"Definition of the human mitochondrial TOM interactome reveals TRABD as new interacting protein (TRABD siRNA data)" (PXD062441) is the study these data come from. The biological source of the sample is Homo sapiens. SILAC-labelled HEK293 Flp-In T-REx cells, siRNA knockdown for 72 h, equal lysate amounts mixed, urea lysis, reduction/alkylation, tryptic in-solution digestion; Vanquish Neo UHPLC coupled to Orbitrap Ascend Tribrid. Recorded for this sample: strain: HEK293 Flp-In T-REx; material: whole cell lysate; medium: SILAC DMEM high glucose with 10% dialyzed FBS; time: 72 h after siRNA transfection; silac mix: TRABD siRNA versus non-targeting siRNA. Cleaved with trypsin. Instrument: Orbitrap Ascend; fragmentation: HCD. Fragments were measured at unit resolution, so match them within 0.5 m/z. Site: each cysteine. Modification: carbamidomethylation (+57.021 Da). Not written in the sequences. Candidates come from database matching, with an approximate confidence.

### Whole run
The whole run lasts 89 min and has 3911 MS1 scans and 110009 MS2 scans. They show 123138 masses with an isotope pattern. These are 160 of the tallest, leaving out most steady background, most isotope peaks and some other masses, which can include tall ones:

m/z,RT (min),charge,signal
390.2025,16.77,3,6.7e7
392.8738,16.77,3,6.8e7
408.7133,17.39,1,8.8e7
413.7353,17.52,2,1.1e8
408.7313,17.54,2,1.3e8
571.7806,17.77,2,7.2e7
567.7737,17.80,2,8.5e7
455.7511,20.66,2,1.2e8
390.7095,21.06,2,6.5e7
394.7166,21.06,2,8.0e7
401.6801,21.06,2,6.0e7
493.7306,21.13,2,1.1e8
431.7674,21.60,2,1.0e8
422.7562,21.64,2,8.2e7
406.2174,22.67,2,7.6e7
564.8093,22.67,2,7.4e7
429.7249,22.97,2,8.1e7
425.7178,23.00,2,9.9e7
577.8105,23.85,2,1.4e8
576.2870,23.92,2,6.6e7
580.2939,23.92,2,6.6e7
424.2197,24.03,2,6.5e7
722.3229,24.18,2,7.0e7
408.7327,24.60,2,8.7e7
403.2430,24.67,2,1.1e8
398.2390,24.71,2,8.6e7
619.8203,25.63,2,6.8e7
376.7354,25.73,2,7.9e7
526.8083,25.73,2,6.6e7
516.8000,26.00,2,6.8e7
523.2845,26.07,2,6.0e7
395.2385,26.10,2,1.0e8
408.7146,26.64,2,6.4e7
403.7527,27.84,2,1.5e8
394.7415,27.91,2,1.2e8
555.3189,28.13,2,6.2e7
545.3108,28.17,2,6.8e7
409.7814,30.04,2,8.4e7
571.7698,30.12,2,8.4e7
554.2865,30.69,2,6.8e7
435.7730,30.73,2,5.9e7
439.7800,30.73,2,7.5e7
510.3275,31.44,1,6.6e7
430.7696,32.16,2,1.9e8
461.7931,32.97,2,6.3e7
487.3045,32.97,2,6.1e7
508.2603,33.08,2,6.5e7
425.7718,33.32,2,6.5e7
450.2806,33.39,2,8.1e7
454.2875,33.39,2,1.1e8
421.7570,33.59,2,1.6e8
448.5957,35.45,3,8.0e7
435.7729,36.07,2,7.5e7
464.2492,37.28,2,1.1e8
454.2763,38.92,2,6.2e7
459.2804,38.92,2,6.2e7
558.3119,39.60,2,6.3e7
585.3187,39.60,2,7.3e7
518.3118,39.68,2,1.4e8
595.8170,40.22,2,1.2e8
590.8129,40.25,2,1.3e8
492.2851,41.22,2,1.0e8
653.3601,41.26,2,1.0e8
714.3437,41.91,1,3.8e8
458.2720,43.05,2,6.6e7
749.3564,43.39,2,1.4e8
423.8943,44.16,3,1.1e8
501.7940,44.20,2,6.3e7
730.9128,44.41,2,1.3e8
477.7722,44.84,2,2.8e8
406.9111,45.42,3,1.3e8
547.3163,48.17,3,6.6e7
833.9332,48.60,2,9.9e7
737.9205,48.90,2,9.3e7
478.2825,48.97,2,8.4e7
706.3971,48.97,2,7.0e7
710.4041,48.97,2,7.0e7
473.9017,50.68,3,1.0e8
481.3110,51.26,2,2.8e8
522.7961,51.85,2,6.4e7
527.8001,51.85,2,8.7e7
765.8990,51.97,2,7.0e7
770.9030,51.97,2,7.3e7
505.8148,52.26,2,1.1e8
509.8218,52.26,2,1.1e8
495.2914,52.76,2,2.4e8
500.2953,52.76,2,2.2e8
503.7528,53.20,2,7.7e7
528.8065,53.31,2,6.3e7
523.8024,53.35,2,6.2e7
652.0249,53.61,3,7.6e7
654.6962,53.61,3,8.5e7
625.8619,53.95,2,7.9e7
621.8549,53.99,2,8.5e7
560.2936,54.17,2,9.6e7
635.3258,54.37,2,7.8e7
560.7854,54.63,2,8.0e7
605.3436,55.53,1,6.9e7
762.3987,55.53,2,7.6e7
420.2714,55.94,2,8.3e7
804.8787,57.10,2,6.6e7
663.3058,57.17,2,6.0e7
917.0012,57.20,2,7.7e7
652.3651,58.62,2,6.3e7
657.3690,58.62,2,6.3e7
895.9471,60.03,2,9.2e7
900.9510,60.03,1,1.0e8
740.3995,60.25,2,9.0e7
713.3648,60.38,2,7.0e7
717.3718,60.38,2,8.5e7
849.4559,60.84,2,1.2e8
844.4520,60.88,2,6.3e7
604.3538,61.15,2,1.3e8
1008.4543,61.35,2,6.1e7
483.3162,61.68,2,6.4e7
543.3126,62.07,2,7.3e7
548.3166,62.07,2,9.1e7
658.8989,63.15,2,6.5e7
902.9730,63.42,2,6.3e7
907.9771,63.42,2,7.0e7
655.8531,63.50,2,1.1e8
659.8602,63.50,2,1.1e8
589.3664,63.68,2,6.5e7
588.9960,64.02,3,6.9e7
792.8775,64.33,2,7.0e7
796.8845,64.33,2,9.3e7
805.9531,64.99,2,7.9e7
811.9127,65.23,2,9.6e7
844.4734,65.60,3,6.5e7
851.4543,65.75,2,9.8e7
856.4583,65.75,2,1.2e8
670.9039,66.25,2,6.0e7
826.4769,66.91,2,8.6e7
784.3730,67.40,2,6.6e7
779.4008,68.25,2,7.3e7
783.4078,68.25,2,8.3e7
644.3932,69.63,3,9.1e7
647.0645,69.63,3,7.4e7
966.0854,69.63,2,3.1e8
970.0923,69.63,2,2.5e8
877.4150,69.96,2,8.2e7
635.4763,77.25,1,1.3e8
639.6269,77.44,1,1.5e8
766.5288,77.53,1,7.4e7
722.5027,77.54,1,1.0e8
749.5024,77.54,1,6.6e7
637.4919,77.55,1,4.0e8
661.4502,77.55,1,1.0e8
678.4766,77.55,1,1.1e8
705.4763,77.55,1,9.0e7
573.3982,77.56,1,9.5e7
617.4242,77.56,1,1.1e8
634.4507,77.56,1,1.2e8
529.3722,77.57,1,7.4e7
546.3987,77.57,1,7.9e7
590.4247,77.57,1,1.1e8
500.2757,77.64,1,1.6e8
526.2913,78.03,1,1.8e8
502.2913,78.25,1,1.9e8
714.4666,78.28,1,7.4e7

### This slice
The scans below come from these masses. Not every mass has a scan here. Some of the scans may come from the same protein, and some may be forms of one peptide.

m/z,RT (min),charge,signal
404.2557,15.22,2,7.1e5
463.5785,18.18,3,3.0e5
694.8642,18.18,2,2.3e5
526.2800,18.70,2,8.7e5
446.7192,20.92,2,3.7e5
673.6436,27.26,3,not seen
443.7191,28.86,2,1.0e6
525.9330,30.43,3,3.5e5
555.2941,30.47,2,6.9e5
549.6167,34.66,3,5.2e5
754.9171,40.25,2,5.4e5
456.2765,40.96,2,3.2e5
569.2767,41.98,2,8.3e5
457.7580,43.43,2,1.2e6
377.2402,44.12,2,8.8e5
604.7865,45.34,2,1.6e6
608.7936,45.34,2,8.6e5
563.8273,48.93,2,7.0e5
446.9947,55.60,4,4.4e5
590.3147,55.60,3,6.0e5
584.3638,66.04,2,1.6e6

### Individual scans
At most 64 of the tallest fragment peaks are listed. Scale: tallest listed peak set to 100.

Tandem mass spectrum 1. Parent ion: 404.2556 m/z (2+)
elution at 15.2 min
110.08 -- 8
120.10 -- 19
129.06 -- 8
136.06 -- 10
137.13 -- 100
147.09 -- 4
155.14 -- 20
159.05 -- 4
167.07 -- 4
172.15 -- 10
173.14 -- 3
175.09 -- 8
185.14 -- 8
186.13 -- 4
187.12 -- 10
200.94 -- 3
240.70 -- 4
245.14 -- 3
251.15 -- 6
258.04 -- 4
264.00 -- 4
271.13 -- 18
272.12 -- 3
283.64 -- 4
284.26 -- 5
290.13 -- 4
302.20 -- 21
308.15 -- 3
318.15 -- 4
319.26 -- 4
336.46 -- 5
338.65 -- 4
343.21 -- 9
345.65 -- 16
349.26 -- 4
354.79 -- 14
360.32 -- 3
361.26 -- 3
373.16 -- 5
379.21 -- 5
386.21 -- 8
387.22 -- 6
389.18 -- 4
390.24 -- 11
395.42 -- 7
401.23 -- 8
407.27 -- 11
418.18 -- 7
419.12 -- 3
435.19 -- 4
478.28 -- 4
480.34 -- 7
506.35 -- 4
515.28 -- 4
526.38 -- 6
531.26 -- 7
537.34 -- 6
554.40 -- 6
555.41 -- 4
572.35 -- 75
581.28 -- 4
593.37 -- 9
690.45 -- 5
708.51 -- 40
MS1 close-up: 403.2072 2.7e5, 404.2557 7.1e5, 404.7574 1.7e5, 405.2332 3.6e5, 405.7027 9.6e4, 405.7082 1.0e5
Top hit: VK[Label:13C(6)15N(2)]GNVFK[Label:13C(6)15N(2)]
ID confidence: confident
Runners-up: none
Protein: Large ribosomal subunit protein eL19 (RPL19, P84098)
What each peak is:
- 120.10: immonium F
- 137.13: y1-H2O+
- 155.14: y1+
- 302.20: y2+
- 354.79: y6++
- 389.18: b4-H2O+
- 390.24: b4-NH3+
- 401.23: y3+
- 407.27: b4+
- 506.35: b5+
- 515.28: y4+
- 572.35: y5+
- 708.51: y6+

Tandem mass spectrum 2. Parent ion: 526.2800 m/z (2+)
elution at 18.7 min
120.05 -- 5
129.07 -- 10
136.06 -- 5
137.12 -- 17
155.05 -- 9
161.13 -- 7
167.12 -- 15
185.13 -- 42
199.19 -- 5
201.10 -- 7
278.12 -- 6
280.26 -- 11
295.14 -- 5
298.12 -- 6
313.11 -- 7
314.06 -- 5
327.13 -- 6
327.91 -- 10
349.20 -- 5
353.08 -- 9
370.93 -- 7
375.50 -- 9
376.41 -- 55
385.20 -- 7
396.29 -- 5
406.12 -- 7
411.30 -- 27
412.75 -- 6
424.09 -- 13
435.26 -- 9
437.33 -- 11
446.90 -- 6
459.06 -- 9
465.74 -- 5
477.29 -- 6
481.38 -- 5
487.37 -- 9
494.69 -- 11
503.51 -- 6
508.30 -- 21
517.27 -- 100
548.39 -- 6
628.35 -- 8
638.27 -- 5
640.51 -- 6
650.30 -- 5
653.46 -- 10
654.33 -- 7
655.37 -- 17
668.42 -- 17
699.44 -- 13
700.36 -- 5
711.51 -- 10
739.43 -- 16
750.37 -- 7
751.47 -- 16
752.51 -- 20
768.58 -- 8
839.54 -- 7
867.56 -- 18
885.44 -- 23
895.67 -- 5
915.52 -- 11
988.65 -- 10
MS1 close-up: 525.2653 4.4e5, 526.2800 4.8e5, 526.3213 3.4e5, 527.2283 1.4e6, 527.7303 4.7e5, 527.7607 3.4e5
Top hit: R[Label:13C(6)15N(4)]GEAPFAQR[Label:13C(6)15N(4)]
ID confidence: confident
Runners-up: none
Protein: Cytochrome c oxidase assembly factor 3 homolog, mitochondrial (COA3, Q9Y2R0)
What each peak is:
- 120.05: immonium F
- 167.12: y1-H2O+
- 185.13: y1+
- 295.14: y2-H2O+
- 313.11: y2+
- 353.08: b3+
- 396.29: a4+
- 517.27: parent-H2O++
- 628.35: y5+
- 650.30: b6-H2O+
- 668.42: b6+
- 699.44: y6+
- 700.36: y6+ 13C
- 739.43: b7+
- 839.54: a8+
- 867.56: b8+
- 885.44: y8+

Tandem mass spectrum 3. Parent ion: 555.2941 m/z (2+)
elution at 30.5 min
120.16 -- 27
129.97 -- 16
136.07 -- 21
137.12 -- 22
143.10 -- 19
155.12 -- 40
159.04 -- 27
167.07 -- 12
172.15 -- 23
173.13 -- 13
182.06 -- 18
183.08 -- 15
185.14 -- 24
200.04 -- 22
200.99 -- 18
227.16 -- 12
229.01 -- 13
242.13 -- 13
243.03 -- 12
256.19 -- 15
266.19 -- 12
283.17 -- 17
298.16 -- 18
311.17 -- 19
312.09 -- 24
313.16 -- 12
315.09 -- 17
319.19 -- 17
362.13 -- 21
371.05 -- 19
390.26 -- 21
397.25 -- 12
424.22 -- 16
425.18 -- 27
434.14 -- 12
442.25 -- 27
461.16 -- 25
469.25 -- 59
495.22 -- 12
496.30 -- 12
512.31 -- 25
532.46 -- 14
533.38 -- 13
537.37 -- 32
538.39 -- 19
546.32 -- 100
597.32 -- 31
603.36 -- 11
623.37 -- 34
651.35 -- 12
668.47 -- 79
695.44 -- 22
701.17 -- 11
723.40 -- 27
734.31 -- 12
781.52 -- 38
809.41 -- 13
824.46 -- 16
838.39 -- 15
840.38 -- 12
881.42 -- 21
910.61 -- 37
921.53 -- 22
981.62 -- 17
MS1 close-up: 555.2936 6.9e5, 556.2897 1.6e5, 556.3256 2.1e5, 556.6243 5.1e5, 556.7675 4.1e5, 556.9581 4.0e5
Top hit: QAELAQWQK[Label:13C(6)15N(2)]
ID confidence: confident
Runners-up: none
Protein: Cytochrome c oxidase assembly factor 3 homolog, mitochondrial (COA3, Q9Y2R0)
What each peak is:
- 137.12: y1-H2O+
- 155.12: y1+
- 159.04: immonium W
- 172.15: a2+
- 182.06: b2-H2O+
- 200.04: b2+
- 266.19: y2-NH3+
- 283.17: y2+
- 311.17: b3-H2O+
- 312.09: b3-NH3+
- 424.22: b4-H2O+
- 425.18: b4-NH3+
- 442.25: b4+
- 469.25: y3+
- 495.22: b5-H2O+
- 546.32: parent-H2O++
- 597.32: y4+
- 623.37: b6-H2O+
- 651.35: y5-NH3+
- 668.47: y5+
- 781.52: y6+
- 809.41: b7-H2O+
- 910.61: y7+
- 981.62: y8+

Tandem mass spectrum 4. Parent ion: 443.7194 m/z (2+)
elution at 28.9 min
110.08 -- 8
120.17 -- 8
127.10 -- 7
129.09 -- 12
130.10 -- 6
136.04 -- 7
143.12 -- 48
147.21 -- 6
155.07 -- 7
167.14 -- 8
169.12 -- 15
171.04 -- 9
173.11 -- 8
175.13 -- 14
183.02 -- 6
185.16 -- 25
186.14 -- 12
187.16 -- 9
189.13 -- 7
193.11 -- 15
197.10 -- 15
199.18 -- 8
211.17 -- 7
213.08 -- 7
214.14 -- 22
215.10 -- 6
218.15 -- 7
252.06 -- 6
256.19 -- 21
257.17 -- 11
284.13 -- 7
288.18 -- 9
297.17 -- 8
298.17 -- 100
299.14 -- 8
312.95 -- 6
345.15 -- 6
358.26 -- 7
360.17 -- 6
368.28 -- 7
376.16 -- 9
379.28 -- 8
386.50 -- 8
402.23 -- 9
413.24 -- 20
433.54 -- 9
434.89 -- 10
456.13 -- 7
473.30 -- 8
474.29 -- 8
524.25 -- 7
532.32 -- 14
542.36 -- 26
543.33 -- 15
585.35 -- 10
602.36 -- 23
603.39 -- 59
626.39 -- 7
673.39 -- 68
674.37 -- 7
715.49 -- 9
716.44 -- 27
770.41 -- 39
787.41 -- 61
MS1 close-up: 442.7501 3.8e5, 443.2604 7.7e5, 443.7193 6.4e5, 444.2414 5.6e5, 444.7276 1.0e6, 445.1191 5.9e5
Top hit: VNMEDLR[Label:13C(6)15N(4)]
ID confidence: confident
Runners-up: none
Protein: Septin-11 (SEPTIN11, Q9NVA2) (or a close relative)
What each peak is:
- 167.14: y1-H2O+
- 185.16: y1+
- 197.10: b2-NH3+
- 214.14: b2+
- 298.17: y2+
- 345.15: b3+
- 413.24: y3+
- 434.89: parent-H2O++
- 456.13: b4-H2O+
- 524.25: y4-H2O+
- 542.36: y4+
- 673.39: y5+
- 770.41: y6-NH3+
- 787.41: y6+

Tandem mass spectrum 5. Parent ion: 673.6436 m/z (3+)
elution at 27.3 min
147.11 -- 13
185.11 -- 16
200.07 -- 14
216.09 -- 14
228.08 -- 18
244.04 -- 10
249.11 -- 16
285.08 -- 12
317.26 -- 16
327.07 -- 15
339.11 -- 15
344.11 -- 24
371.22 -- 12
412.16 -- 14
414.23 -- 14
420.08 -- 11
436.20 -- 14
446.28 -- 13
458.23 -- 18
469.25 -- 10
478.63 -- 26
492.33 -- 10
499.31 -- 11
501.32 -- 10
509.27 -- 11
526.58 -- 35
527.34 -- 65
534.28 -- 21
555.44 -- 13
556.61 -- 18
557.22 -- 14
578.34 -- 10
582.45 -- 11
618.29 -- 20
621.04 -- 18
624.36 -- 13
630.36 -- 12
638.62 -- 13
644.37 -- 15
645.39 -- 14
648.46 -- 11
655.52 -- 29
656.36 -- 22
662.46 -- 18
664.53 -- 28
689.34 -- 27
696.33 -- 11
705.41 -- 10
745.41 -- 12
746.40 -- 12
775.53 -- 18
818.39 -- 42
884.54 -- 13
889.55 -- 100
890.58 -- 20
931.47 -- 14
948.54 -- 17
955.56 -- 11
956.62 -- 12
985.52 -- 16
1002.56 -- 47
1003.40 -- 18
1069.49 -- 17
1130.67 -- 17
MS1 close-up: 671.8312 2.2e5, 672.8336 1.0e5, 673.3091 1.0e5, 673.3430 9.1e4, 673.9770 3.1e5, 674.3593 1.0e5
Top hit: IK[Label:13C(6)15N(2)]ADPDGPEAQAEACSGER[Label:13C(6)15N(4)]
ID confidence: confident
Runners-up: none
Protein: H/ACA ribonucleoprotein complex subunit 2 (NHP2, Q9NX24)
What each peak is:
- 185.11: y1+
- 371.22: y3+
- 458.23: y4+
- 509.27: y9++
- 618.29: y5+
- 630.36: b6-H2O+
- 648.46: b6+
- 689.34: y6+
- 705.41: b7+
- 818.39: y7+
- 889.55: y8+
- 890.58: y8+ 13C
- 931.47: b9+
- 1002.56: b10+
- 1003.40: b10+ 13C
- 1130.67: b11+

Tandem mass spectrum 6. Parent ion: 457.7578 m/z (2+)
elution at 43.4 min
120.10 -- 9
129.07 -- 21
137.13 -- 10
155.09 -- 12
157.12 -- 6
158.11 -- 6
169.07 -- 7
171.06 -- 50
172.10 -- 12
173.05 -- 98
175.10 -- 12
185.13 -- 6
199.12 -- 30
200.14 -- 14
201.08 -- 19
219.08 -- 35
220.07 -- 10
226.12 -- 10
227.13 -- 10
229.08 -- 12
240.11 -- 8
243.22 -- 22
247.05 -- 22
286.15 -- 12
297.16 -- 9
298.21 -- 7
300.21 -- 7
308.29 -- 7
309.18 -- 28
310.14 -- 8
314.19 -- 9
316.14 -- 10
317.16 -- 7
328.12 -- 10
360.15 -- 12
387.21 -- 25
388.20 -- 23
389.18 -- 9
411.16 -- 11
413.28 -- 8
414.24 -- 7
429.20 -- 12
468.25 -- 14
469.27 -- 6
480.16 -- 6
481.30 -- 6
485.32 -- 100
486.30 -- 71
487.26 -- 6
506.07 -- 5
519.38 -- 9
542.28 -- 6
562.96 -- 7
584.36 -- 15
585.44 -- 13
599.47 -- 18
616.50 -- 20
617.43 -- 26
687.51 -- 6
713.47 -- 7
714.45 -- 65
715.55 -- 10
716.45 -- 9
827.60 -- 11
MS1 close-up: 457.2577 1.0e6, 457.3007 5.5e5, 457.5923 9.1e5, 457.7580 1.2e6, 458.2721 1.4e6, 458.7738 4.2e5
Top hit: SLDLVTMK[Label:13C(6)15N(2)]
ID confidence: confident
Runners-up: none
Protein: Septin-11 (SEPTIN11, Q9NVA2) (or a close relative)
What each peak is:
- 137.13: y1-H2O+
- 155.09: y1+
- 173.05: a2+
- 201.08: b2+
- 286.15: y2+
- 300.21: y5++
- 316.14: b3+
- 387.21: y3+
- 411.16: b4-H2O+
- 429.20: b4+
- 468.25: y4-H2O+
- 486.30: y4+
- 487.26: y4+ 13C
- 599.47: y5+
- 714.45: y6+
- 715.55: y6+ 13C
- 827.60: y7+

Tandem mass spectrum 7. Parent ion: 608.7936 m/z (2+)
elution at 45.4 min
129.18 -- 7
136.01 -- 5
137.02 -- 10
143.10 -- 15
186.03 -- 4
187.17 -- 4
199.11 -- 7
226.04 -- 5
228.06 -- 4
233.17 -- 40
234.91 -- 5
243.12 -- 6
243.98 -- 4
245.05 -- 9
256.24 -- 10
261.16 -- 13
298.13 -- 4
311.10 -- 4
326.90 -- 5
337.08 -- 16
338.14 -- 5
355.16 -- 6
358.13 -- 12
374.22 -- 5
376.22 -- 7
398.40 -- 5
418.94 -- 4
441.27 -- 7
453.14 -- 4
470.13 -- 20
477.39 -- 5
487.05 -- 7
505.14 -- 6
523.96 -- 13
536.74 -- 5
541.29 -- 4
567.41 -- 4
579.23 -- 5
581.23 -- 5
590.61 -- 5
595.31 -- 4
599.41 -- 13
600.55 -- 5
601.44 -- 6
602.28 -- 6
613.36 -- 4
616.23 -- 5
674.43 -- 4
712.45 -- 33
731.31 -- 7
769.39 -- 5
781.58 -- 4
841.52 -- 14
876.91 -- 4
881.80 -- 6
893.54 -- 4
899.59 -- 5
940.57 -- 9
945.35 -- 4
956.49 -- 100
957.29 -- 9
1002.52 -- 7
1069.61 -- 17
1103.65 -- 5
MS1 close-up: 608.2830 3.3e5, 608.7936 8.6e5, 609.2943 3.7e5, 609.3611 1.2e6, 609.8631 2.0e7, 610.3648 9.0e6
Top hit: FLDELEDEAK[Label:13C(6)15N(2)]
ID confidence: confident
Runners-up: none
Protein: Cytochrome c oxidase assembly factor 3 homolog, mitochondrial (COA3, Q9Y2R0)
What each peak is:
- 233.17: a2+
- 243.12: b2-H2O+
- 261.16: b2+
- 355.16: y3+
- 358.13: b3-H2O+
- 376.22: b3+
- 470.13: y4+ or y8-H2O++
- 477.39: a4+
- 581.23: y5-H2O+
- 599.41: y5+
- 600.55: y5+ 13C
- 712.45: y6+
- 841.52: y7+
- 956.49: y8+
- 1069.61: y9+

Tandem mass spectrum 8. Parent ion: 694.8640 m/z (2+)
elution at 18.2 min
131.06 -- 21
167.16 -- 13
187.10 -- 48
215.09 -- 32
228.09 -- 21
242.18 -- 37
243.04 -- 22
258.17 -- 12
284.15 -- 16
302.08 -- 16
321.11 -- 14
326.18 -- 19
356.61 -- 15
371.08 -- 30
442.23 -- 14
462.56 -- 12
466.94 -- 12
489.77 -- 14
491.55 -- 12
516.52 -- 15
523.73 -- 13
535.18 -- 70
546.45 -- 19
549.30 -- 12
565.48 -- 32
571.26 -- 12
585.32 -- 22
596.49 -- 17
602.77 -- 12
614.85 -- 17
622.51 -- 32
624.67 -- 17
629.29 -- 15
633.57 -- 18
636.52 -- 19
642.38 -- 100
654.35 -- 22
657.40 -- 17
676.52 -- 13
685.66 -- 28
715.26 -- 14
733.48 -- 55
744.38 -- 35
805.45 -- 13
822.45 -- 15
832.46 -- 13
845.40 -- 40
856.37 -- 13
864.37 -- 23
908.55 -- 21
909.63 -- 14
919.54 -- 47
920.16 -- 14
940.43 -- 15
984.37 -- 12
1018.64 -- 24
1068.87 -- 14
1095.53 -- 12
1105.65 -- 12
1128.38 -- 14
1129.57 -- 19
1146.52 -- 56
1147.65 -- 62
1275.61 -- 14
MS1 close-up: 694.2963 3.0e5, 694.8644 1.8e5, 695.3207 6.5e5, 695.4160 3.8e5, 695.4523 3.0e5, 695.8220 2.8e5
Top hit: IQEVGEPSK[Label:13C(6)15N(2)]EEK[Label:13C(6)15N(2)]
ID confidence: confident
Runners-up: none
Protein: Translocation protein SEC62 (SEC62, Q99442)
What each peak is:
- 242.18: b2+
- 284.15: y2+
- 442.23: a4+
- 549.30: y4+
- 565.48: y10-H2O++
- 636.52: y5+
- 733.48: y6+
- 822.45: b8-H2O+
- 919.54: y8+
- 1018.64: y9+
- 1105.65: b10+
- 1147.65: y10+
- 1275.61: y11+

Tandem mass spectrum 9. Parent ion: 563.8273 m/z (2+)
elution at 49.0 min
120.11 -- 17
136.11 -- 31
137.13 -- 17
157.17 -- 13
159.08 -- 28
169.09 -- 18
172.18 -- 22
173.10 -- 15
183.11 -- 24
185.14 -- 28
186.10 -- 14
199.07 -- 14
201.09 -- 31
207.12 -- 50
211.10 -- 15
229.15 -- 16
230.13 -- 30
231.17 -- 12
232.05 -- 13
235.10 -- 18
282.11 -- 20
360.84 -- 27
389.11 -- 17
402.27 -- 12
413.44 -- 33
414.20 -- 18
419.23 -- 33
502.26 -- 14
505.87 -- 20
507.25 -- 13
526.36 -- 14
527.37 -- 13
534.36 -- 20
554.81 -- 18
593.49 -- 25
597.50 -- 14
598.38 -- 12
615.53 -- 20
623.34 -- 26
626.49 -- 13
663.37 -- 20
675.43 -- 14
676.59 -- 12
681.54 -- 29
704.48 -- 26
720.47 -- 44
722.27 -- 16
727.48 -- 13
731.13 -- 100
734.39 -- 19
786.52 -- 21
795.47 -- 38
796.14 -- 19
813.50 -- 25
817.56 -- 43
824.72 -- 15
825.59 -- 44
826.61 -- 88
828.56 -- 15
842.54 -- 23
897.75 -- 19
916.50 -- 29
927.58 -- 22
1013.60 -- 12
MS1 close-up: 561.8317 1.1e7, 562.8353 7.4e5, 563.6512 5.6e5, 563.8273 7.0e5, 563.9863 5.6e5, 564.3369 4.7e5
Top hit: LPVLYQVER[Label:13C(6)15N(4)]
ID confidence: confident
Runners-up: none
Protein: Acyl-coenzyme A thioesterase 8 (ACOT8, O14734)
What each peak is:
- 136.11: immonium Y
- 183.11: a2+
- 185.14: y1+
- 211.10: b2+
- 413.44: y3+
- 554.81: parent-H2O++
- 704.48: y5+
- 795.47: b7-H2O+
- 813.50: b7+
- 817.56: y6+
- 916.50: y7+
- 1013.60: y8+

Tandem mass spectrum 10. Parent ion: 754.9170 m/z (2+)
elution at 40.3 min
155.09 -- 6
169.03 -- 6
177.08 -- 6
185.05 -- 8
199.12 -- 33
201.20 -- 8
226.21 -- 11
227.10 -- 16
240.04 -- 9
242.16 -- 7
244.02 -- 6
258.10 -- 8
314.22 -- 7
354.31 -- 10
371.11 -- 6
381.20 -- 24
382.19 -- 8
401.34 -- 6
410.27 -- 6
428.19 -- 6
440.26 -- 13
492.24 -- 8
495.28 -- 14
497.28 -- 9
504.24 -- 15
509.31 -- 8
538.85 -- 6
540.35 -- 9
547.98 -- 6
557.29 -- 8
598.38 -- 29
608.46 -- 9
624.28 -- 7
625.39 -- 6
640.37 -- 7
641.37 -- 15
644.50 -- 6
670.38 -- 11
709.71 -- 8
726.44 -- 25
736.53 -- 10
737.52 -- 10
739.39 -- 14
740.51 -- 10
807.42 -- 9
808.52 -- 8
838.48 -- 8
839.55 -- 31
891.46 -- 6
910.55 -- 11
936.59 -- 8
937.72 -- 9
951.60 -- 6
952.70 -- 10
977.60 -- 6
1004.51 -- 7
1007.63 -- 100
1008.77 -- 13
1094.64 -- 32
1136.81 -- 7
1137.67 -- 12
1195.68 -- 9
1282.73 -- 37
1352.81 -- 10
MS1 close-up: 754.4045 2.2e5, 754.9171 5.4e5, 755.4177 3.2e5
Top hit: LLSTSPALQGTPASR[Label:13C(6)15N(4)]
ID confidence: confident
Runners-up: none
Protein: Neurochondrin (NCDN, Q9UBB6)
What each peak is:
- 185.05: y1+
- 199.12: a2+
- 227.10: b2+
- 314.22: b3+
- 440.26: y4+
- 495.28: y10-H2O++
- 504.24: y10++
- 538.85: y11-H2O++
- 547.98: y11++
- 598.38: y6+
- 670.38: b7+
- 726.44: y7+
- 839.55: y8+
- 910.55: y9+
- 951.60: b10-NH3+
- 1007.63: y10+
- 1008.77: y10+ 13C
- 1094.64: y11+
- 1195.68: y12+
- 1282.73: y13+

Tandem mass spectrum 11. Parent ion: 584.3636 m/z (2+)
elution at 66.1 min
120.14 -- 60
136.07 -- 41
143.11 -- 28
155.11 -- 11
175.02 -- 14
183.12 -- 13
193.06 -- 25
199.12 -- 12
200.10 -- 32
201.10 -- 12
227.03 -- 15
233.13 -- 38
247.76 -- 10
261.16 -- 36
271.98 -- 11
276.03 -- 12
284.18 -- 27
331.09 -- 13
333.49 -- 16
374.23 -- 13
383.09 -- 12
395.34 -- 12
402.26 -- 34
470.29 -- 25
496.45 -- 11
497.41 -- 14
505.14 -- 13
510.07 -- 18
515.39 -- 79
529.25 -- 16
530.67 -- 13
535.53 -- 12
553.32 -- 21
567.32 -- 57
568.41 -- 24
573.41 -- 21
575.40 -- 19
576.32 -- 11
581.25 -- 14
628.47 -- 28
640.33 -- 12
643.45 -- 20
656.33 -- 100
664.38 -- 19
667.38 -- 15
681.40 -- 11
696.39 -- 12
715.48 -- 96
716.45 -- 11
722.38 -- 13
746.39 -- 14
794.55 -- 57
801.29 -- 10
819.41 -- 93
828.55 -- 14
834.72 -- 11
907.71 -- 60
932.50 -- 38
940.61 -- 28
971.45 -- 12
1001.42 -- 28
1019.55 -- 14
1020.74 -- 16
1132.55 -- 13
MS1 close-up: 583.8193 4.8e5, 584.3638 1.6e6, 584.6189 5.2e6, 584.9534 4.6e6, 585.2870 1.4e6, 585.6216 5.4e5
Top hit: FLLLQGLVEK[Label:13C(6)15N(2)]
ID confidence: confident
Runners-up: none
Protein: U3 small nucleolar RNA-associated protein 15 homolog (UTP15, Q8TED0)
What each peak is:
- 155.11: y1+
- 233.13: a2+
- 261.16: b2+
- 284.18: y2+
- 374.23: b3+
- 496.45: y4+
- 553.32: y5+
- 575.40: parent-H2O++
- 664.38: y6-NH3+
- 681.40: y6+
- 794.55: y7+
- 907.71: y8+
- 1020.74: y9+

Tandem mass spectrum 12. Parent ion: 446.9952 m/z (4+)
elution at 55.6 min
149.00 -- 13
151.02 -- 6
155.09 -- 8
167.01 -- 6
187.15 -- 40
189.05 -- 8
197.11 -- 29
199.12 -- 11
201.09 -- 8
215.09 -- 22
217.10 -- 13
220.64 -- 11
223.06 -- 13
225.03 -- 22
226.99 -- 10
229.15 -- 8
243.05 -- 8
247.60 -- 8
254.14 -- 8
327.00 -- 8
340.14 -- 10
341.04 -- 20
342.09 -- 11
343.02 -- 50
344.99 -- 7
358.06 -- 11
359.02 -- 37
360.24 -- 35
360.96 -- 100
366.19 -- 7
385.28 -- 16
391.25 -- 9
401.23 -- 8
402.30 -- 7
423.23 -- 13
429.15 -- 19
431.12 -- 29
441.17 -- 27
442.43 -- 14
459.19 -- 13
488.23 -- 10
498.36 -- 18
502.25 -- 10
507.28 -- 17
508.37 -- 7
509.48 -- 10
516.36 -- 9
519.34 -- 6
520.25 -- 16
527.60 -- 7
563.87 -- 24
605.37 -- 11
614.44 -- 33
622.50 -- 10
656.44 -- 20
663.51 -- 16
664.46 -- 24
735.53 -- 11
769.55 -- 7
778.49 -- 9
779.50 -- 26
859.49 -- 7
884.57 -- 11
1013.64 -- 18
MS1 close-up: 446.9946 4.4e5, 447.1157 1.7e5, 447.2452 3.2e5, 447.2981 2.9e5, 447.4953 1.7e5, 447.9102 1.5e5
Top hit: ELDTVTLEDIK[Label:13C(6)15N(2)]EHVK[Label:13C(6)15N(2)]
ID confidence: confident
Runners-up: none
Protein: 26S proteasome non-ATPase regulatory subunit 3 (PSMD3, O43242)
What each peak is:
- 155.09: y1+
- 215.09: a2+
- 243.05: b2+
- 254.14: y2+
- 340.14: b3-H2O+
- 358.06: b3+
- 385.28: y6++
- 391.25: y3+
- 441.17: b4-H2O+
- 459.19: b4+
- 502.25: y4-H2O+
- 507.28: y8++
- 520.25: y4+
- 563.87: y9++
- 614.44: y10++
- 656.44: y5+
- 769.55: y6+
- 884.57: y7+
- 1013.64: y8+

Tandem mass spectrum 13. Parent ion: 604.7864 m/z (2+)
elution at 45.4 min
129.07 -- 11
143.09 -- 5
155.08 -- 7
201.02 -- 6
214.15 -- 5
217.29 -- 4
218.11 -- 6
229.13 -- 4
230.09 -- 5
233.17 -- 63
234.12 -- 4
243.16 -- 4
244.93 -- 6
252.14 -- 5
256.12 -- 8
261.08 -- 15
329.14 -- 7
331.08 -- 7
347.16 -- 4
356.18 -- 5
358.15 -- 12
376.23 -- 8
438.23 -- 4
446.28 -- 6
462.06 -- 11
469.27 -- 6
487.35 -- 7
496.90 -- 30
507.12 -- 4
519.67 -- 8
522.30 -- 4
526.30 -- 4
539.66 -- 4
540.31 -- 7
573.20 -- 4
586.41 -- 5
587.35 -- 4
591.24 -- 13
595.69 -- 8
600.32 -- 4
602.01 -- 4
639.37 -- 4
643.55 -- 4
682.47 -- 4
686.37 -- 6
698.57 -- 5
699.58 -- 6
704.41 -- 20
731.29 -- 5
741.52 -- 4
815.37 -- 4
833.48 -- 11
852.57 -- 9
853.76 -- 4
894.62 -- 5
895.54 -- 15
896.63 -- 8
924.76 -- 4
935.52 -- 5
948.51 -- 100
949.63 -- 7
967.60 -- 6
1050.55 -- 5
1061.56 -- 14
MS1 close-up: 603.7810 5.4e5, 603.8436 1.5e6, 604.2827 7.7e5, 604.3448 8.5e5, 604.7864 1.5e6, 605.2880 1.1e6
Compared with scan 7, the neutral mass is about 8.01 Da lighter. The peaks in common include that scan's b2+ and b3+. Moved by the same mass: that scan's y3+ to 347.16, y5+ to 591.24, y6+ to 704.41, y7+ to 833.48, y8+ to 948.51.
Top hit: FLDELEDEAK
ID confidence: confident
Runners-up: none
Protein: Cytochrome c oxidase assembly factor 3 homolog, mitochondrial (COA3, Q9Y2R0)
What each peak is:
- 129.07: y1-H2O+
- 218.11: y2+
- 233.17: a2+
- 243.16: b2-H2O+
- 261.08: b2+
- 329.14: y3-H2O+
- 347.16: y3+
- 358.15: b3-H2O+
- 376.23: b3+
- 462.06: y4+
- 487.35: b4-H2O+
- 573.20: y5-H2O+
- 591.24: y5+
- 595.69: parent-H2O++
- 600.32: b5-H2O+
- 686.37: y6-H2O+
- 704.41: y6+
- 815.37: y7-H2O+
- 833.48: y7+
- 948.51: y8+
- 949.63: y8+ 13C
- 1061.56: y9+

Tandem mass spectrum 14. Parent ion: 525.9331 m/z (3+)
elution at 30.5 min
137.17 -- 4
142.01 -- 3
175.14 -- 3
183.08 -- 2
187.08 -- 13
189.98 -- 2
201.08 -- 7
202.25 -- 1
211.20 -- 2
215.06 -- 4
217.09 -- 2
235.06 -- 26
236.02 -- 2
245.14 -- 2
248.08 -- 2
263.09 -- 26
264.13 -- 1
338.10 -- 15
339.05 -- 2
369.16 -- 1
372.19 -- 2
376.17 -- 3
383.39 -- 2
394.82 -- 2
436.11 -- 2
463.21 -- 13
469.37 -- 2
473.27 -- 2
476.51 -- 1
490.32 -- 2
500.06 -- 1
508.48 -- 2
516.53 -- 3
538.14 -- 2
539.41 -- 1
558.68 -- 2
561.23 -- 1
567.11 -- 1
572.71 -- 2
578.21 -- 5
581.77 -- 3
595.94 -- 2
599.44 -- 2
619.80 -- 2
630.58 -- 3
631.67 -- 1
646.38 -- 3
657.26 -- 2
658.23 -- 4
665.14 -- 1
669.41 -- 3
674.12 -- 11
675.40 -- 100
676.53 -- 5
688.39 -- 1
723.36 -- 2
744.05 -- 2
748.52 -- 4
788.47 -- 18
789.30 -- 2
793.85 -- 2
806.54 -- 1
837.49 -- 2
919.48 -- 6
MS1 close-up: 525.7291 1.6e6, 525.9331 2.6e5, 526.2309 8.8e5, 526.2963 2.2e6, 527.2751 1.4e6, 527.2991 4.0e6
Top hit: STDELEIIDEYIK[Label:13C(6)15N(2)]
ID confidence: doubtful
Runners-up: none
Protein: Transcription factor RelB (RELB, Q01201), if the peptide is right
What each peak is:
- 137.17: y1-H2O+
- 338.10: b6++ or y5++
- 572.71: y9++
- 675.40: y5+
- 676.53: y5+ 13C
- 788.47: y6+ or b7+

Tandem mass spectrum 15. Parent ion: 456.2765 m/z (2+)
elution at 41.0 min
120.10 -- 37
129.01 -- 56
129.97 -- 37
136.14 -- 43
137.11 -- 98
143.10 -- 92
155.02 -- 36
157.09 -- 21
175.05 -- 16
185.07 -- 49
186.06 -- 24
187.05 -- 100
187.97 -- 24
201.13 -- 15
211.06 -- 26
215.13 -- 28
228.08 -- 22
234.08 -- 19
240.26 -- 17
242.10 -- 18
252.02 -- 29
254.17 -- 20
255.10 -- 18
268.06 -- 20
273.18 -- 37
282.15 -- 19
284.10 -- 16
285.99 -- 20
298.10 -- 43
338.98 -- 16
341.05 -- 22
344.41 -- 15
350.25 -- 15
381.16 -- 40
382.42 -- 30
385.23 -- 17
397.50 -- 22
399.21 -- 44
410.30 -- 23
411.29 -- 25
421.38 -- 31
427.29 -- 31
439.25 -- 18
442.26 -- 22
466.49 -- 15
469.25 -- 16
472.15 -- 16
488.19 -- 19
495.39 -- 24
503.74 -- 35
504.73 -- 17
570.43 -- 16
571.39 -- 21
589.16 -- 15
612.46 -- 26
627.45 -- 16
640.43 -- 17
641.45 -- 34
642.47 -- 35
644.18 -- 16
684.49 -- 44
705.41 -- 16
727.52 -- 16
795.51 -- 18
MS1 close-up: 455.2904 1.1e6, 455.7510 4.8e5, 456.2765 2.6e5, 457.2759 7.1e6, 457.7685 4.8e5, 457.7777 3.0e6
Top hit: VQLVSVMK[Label:13C(6)15N(2)]
ID confidence: fairly confident
Runners-up: none
Protein: Neurochondrin (NCDN, Q9UBB6)
What each peak is:
- 137.11: y1-H2O+
- 155.02: y1+
- 211.06: b2-NH3+
- 228.08: b2+
- 268.06: y2-H2O+
- 341.05: b3+
- 385.23: y3+
- 472.15: y4+
- 571.39: y5+
- 684.49: y6+

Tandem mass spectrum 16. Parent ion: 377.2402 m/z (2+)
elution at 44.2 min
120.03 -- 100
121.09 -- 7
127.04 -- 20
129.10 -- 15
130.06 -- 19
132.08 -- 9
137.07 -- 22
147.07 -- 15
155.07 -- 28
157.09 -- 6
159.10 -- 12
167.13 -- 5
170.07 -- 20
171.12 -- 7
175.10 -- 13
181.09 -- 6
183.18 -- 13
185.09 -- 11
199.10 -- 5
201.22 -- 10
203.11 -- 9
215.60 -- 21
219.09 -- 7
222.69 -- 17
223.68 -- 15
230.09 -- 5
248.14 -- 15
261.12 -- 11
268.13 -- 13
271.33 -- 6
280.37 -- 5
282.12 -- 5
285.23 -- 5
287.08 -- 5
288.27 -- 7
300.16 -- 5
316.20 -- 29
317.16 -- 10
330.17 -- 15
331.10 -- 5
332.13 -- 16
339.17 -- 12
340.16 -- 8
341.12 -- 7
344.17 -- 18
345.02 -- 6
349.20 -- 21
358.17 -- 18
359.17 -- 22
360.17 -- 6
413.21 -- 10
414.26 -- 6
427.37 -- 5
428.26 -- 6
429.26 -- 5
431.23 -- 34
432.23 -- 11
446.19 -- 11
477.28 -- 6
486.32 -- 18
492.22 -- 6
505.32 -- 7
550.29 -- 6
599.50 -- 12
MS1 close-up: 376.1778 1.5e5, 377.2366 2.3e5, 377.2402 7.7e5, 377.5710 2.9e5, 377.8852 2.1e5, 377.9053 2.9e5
Top hit: GPIFALK[Label:13C(6)15N(2)]
ID confidence: confident
Runners-up: none
Protein: F-box-like/WD repeat-containing protein TBL1XR1 (TBL1XR1, Q9BZK7) (or a close relative)
What each peak is:
- 120.03: immonium F
- 127.04: a2+
- 137.07: b2-H2O+ or y1-H2O+
- 155.07: b2+ or y1+
- 268.13: b3+ or y2+
- 339.17: y3+
- 486.32: y4+

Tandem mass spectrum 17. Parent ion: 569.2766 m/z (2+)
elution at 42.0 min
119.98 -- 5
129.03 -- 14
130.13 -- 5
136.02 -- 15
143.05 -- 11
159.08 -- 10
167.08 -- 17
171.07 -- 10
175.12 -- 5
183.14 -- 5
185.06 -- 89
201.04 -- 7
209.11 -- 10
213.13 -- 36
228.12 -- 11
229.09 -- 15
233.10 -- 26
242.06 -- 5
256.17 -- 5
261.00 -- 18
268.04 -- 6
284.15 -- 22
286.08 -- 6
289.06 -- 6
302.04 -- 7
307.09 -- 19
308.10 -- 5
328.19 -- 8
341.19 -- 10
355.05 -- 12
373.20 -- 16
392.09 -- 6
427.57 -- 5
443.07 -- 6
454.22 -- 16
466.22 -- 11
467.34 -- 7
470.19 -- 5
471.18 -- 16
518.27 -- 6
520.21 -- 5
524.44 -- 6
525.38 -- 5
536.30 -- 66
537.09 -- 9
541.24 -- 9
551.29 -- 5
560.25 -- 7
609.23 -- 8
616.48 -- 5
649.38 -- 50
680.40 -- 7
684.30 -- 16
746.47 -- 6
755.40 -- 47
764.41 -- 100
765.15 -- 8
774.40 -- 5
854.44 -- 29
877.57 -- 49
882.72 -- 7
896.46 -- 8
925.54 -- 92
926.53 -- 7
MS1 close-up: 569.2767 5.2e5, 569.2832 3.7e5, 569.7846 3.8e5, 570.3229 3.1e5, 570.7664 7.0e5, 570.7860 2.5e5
Top hit: EMIDIYSTR[Label:13C(6)15N(4)]
ID confidence: confident
Runners-up: none
Protein: 26S proteasome non-ATPase regulatory subunit 3 (PSMD3, O43242)
What each peak is:
- 136.02: immonium Y
- 167.08: y1-H2O+
- 185.06: y1+
- 233.10: a2+
- 261.00: b2+
- 286.08: y2+
- 373.20: y3+
- 471.18: b4-H2O+
- 518.27: y4-H2O+
- 536.30: y4+
- 560.25: parent-H2O++
- 649.38: y5+
- 746.47: y6-H2O+
- 764.41: y6+
- 877.57: y7+

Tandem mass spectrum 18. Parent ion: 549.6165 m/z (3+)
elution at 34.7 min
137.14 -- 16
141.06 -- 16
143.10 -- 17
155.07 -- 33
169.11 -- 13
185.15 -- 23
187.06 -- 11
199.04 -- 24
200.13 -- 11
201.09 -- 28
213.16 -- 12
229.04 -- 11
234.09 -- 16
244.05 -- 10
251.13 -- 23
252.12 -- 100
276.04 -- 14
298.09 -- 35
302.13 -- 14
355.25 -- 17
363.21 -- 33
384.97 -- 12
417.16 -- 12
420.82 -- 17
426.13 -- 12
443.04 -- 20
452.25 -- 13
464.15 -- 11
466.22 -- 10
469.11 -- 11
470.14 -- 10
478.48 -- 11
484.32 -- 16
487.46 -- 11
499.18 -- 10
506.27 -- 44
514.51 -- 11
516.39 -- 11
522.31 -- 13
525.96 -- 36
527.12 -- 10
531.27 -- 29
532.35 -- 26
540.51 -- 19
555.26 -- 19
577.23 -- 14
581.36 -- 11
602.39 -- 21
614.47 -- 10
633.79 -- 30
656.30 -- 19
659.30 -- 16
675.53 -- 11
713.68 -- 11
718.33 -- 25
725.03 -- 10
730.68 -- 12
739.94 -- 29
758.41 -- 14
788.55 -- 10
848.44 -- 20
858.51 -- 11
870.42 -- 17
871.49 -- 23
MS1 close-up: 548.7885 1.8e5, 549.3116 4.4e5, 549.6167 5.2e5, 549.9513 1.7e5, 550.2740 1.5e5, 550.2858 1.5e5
Top hit: APGAEEYAQQDVLKK
ID confidence: confident
Runners-up: none
Protein: 2',3'-cyclic-nucleotide 3'-phosphodiesterase (CNP, P09543)
What each peak is:
- 141.06: a2+
- 169.11: b2+
- 426.13: b5+
- 487.46: y4+
- 525.96: y14+++
- 555.26: b6+
- 602.39: y5+
- 718.33: b7+
- 739.94: y13++
- 788.55: y14++
- 858.51: y7+

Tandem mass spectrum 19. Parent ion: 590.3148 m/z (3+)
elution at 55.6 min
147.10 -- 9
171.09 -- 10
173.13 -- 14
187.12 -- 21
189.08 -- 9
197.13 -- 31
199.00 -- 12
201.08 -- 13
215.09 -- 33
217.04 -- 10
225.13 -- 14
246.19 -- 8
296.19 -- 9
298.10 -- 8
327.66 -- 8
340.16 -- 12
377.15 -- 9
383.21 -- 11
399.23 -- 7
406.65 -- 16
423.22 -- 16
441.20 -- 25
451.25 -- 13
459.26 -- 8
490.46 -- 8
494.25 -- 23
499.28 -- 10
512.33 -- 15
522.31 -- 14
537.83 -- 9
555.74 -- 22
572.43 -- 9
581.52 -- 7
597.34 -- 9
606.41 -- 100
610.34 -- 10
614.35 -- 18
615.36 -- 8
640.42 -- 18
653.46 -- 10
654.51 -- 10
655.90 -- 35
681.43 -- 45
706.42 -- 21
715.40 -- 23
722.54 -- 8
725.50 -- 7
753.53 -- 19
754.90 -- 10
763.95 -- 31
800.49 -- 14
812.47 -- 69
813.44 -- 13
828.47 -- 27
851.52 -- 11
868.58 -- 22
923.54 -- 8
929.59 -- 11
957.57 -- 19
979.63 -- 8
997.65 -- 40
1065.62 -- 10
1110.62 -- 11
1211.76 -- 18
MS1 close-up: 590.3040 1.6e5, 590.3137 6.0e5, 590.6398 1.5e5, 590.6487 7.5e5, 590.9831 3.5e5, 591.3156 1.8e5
Against scan 12, the neutral mass is about 16.03 Da lighter. Recurring here: that scan's b4+. Shifted by that mass, divided by the ion's charge: that scan's y5+ to 640.42, y6+ to 753.53, y7+ to 868.58, y8+ to 997.65, y8++ to 499.28.
Top hit: ELDTVTLEDIKEHVK
ID confidence: confident
Runners-up: none
Protein: 26S proteasome non-ATPase regulatory subunit 3 (PSMD3, O43242)
What each peak is:
- 147.10: y1+
- 215.09: a2+
- 225.13: b2-H2O+
- 246.19: y2+
- 340.16: b3-H2O+
- 383.21: y3+
- 441.20: b4-H2O+
- 451.25: b8++
- 459.26: b4+
- 490.46: y8-H2O++
- 499.28: y8++
- 512.33: y4+
- 555.74: y9++
- 606.41: y10++
- 640.42: y5+
- 655.90: y11++
- 706.42: y12++
- 753.53: y6+
- 763.95: y13++
- 851.52: y7-NH3+
- 868.58: y7+
- 979.63: y8-H2O+
- 997.65: y8+
- 1110.62: y9+
- 1211.76: y10+

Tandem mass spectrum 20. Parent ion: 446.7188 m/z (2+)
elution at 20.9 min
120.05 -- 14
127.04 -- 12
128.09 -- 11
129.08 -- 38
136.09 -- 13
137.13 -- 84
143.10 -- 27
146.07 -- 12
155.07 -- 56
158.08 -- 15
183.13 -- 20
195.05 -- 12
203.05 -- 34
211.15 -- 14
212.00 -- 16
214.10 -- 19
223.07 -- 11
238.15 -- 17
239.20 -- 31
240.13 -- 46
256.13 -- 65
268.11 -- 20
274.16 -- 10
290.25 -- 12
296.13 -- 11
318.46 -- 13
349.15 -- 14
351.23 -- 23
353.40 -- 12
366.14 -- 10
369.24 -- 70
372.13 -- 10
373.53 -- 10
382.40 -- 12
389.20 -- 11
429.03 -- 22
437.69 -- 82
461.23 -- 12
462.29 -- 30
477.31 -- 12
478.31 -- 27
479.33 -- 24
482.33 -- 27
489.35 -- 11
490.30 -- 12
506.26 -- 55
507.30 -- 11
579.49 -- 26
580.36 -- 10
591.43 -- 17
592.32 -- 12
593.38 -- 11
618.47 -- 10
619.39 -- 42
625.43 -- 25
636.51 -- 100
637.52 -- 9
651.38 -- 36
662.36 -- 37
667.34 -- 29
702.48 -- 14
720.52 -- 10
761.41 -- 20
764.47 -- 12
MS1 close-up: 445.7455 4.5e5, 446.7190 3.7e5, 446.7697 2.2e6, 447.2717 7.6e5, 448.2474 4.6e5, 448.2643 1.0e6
Top hit: MVSADAYK[Label:13C(6)15N(2)]
ID confidence: leaning
Runners-up: none
Protein: 2',3'-cyclic-nucleotide 3'-phosphodiesterase (CNP, P09543), if the peptide is right
What each peak is:
- 136.09: immonium Y
- 137.13: y1-H2O+
- 155.07: y1+
- 203.05: a2+
- 290.25: a3+
- 389.20: y3+ or b4+
- 437.69: parent-H2O++
- 662.36: y6+
- 761.41: y7+

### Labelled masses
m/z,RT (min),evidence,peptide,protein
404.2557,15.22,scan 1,VK[Label:13C(6)15N(2)]GNVFK[Label:13C(6)15N(2)],RPL19
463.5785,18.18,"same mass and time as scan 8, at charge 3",IQEVGEPSK[Label:13C(6)15N(2)]EEK[Label:13C(6)15N(2)],SEC62
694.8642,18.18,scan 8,IQEVGEPSK[Label:13C(6)15N(2)]EEK[Label:13C(6)15N(2)],SEC62
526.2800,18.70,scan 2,R[Label:13C(6)15N(4)]GEAPFAQR[Label:13C(6)15N(4)],COA3
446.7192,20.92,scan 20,MVSADAYK[Label:13C(6)15N(2)] (uncertain),"CNP, if the peptide is right"
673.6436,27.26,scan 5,IK[Label:13C(6)15N(2)]ADPDGPEAQAEACSGER[Label:13C(6)15N(4)],NHP2
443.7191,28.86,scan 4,VNMEDLR[Label:13C(6)15N(4)],SEPTIN11 (or a close relative)
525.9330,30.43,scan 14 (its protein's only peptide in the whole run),STDELEIIDEYIK[Label:13C(6)15N(2)] (only a guess),"RELB, if the peptide is right (rests on one peptide)"
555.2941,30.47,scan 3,QAELAQWQK[Label:13C(6)15N(2)],COA3
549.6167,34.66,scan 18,APGAEEYAQQDVLKK,CNP
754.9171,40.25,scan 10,LLSTSPALQGTPASR[Label:13C(6)15N(4)],NCDN
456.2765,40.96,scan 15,VQLVSVMK[Label:13C(6)15N(2)],NCDN
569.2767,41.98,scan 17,EMIDIYSTR[Label:13C(6)15N(4)],PSMD3
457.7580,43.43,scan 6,SLDLVTMK[Label:13C(6)15N(2)],SEPTIN11 (or a close relative)
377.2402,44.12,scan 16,GPIFALK[Label:13C(6)15N(2)],TBL1XR1 (or a close relative)
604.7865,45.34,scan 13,FLDELEDEAK,COA3
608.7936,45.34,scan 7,FLDELEDEAK[Label:13C(6)15N(2)],COA3
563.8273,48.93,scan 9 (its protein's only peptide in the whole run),LPVLYQVER[Label:13C(6)15N(4)],ACOT8 (rests on one peptide)
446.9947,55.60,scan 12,ELDTVTLEDIK[Label:13C(6)15N(2)]EHVK[Label:13C(6)15N(2)],PSMD3
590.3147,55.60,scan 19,ELDTVTLEDIKEHVK,PSMD3
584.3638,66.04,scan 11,FLLLQGLVEK[Label:13C(6)15N(2)],UTP15

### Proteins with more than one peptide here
- Scans 2, 3, 7 and 13: 3 peptides of Cytochrome c oxidase assembly factor 3 homolog, mitochondrial (COA3, Q9Y2R0). These scans cover residues 14-22, 40-48 and 84-93 of its 106 residues.
- Scans 4 and 6: 2 peptides of Septin-11 (SEPTIN11, Q9NVA2). These scans cover residues 163-170 and 280-286 of its 429 residues. Each could also come from a close relative.
- Scans 10 and 15: 2 peptides of Neurochondrin (NCDN, Q9UBB6). These scans cover residues 362-369 and 579-593 of its 729 residues.
- Scans 12, 17 and 19: 2 peptides of 26S proteasome non-ATPase regulatory subunit 3 (PSMD3, O43242). These scans cover residues 66-80 and 462-470 of its 534 residues.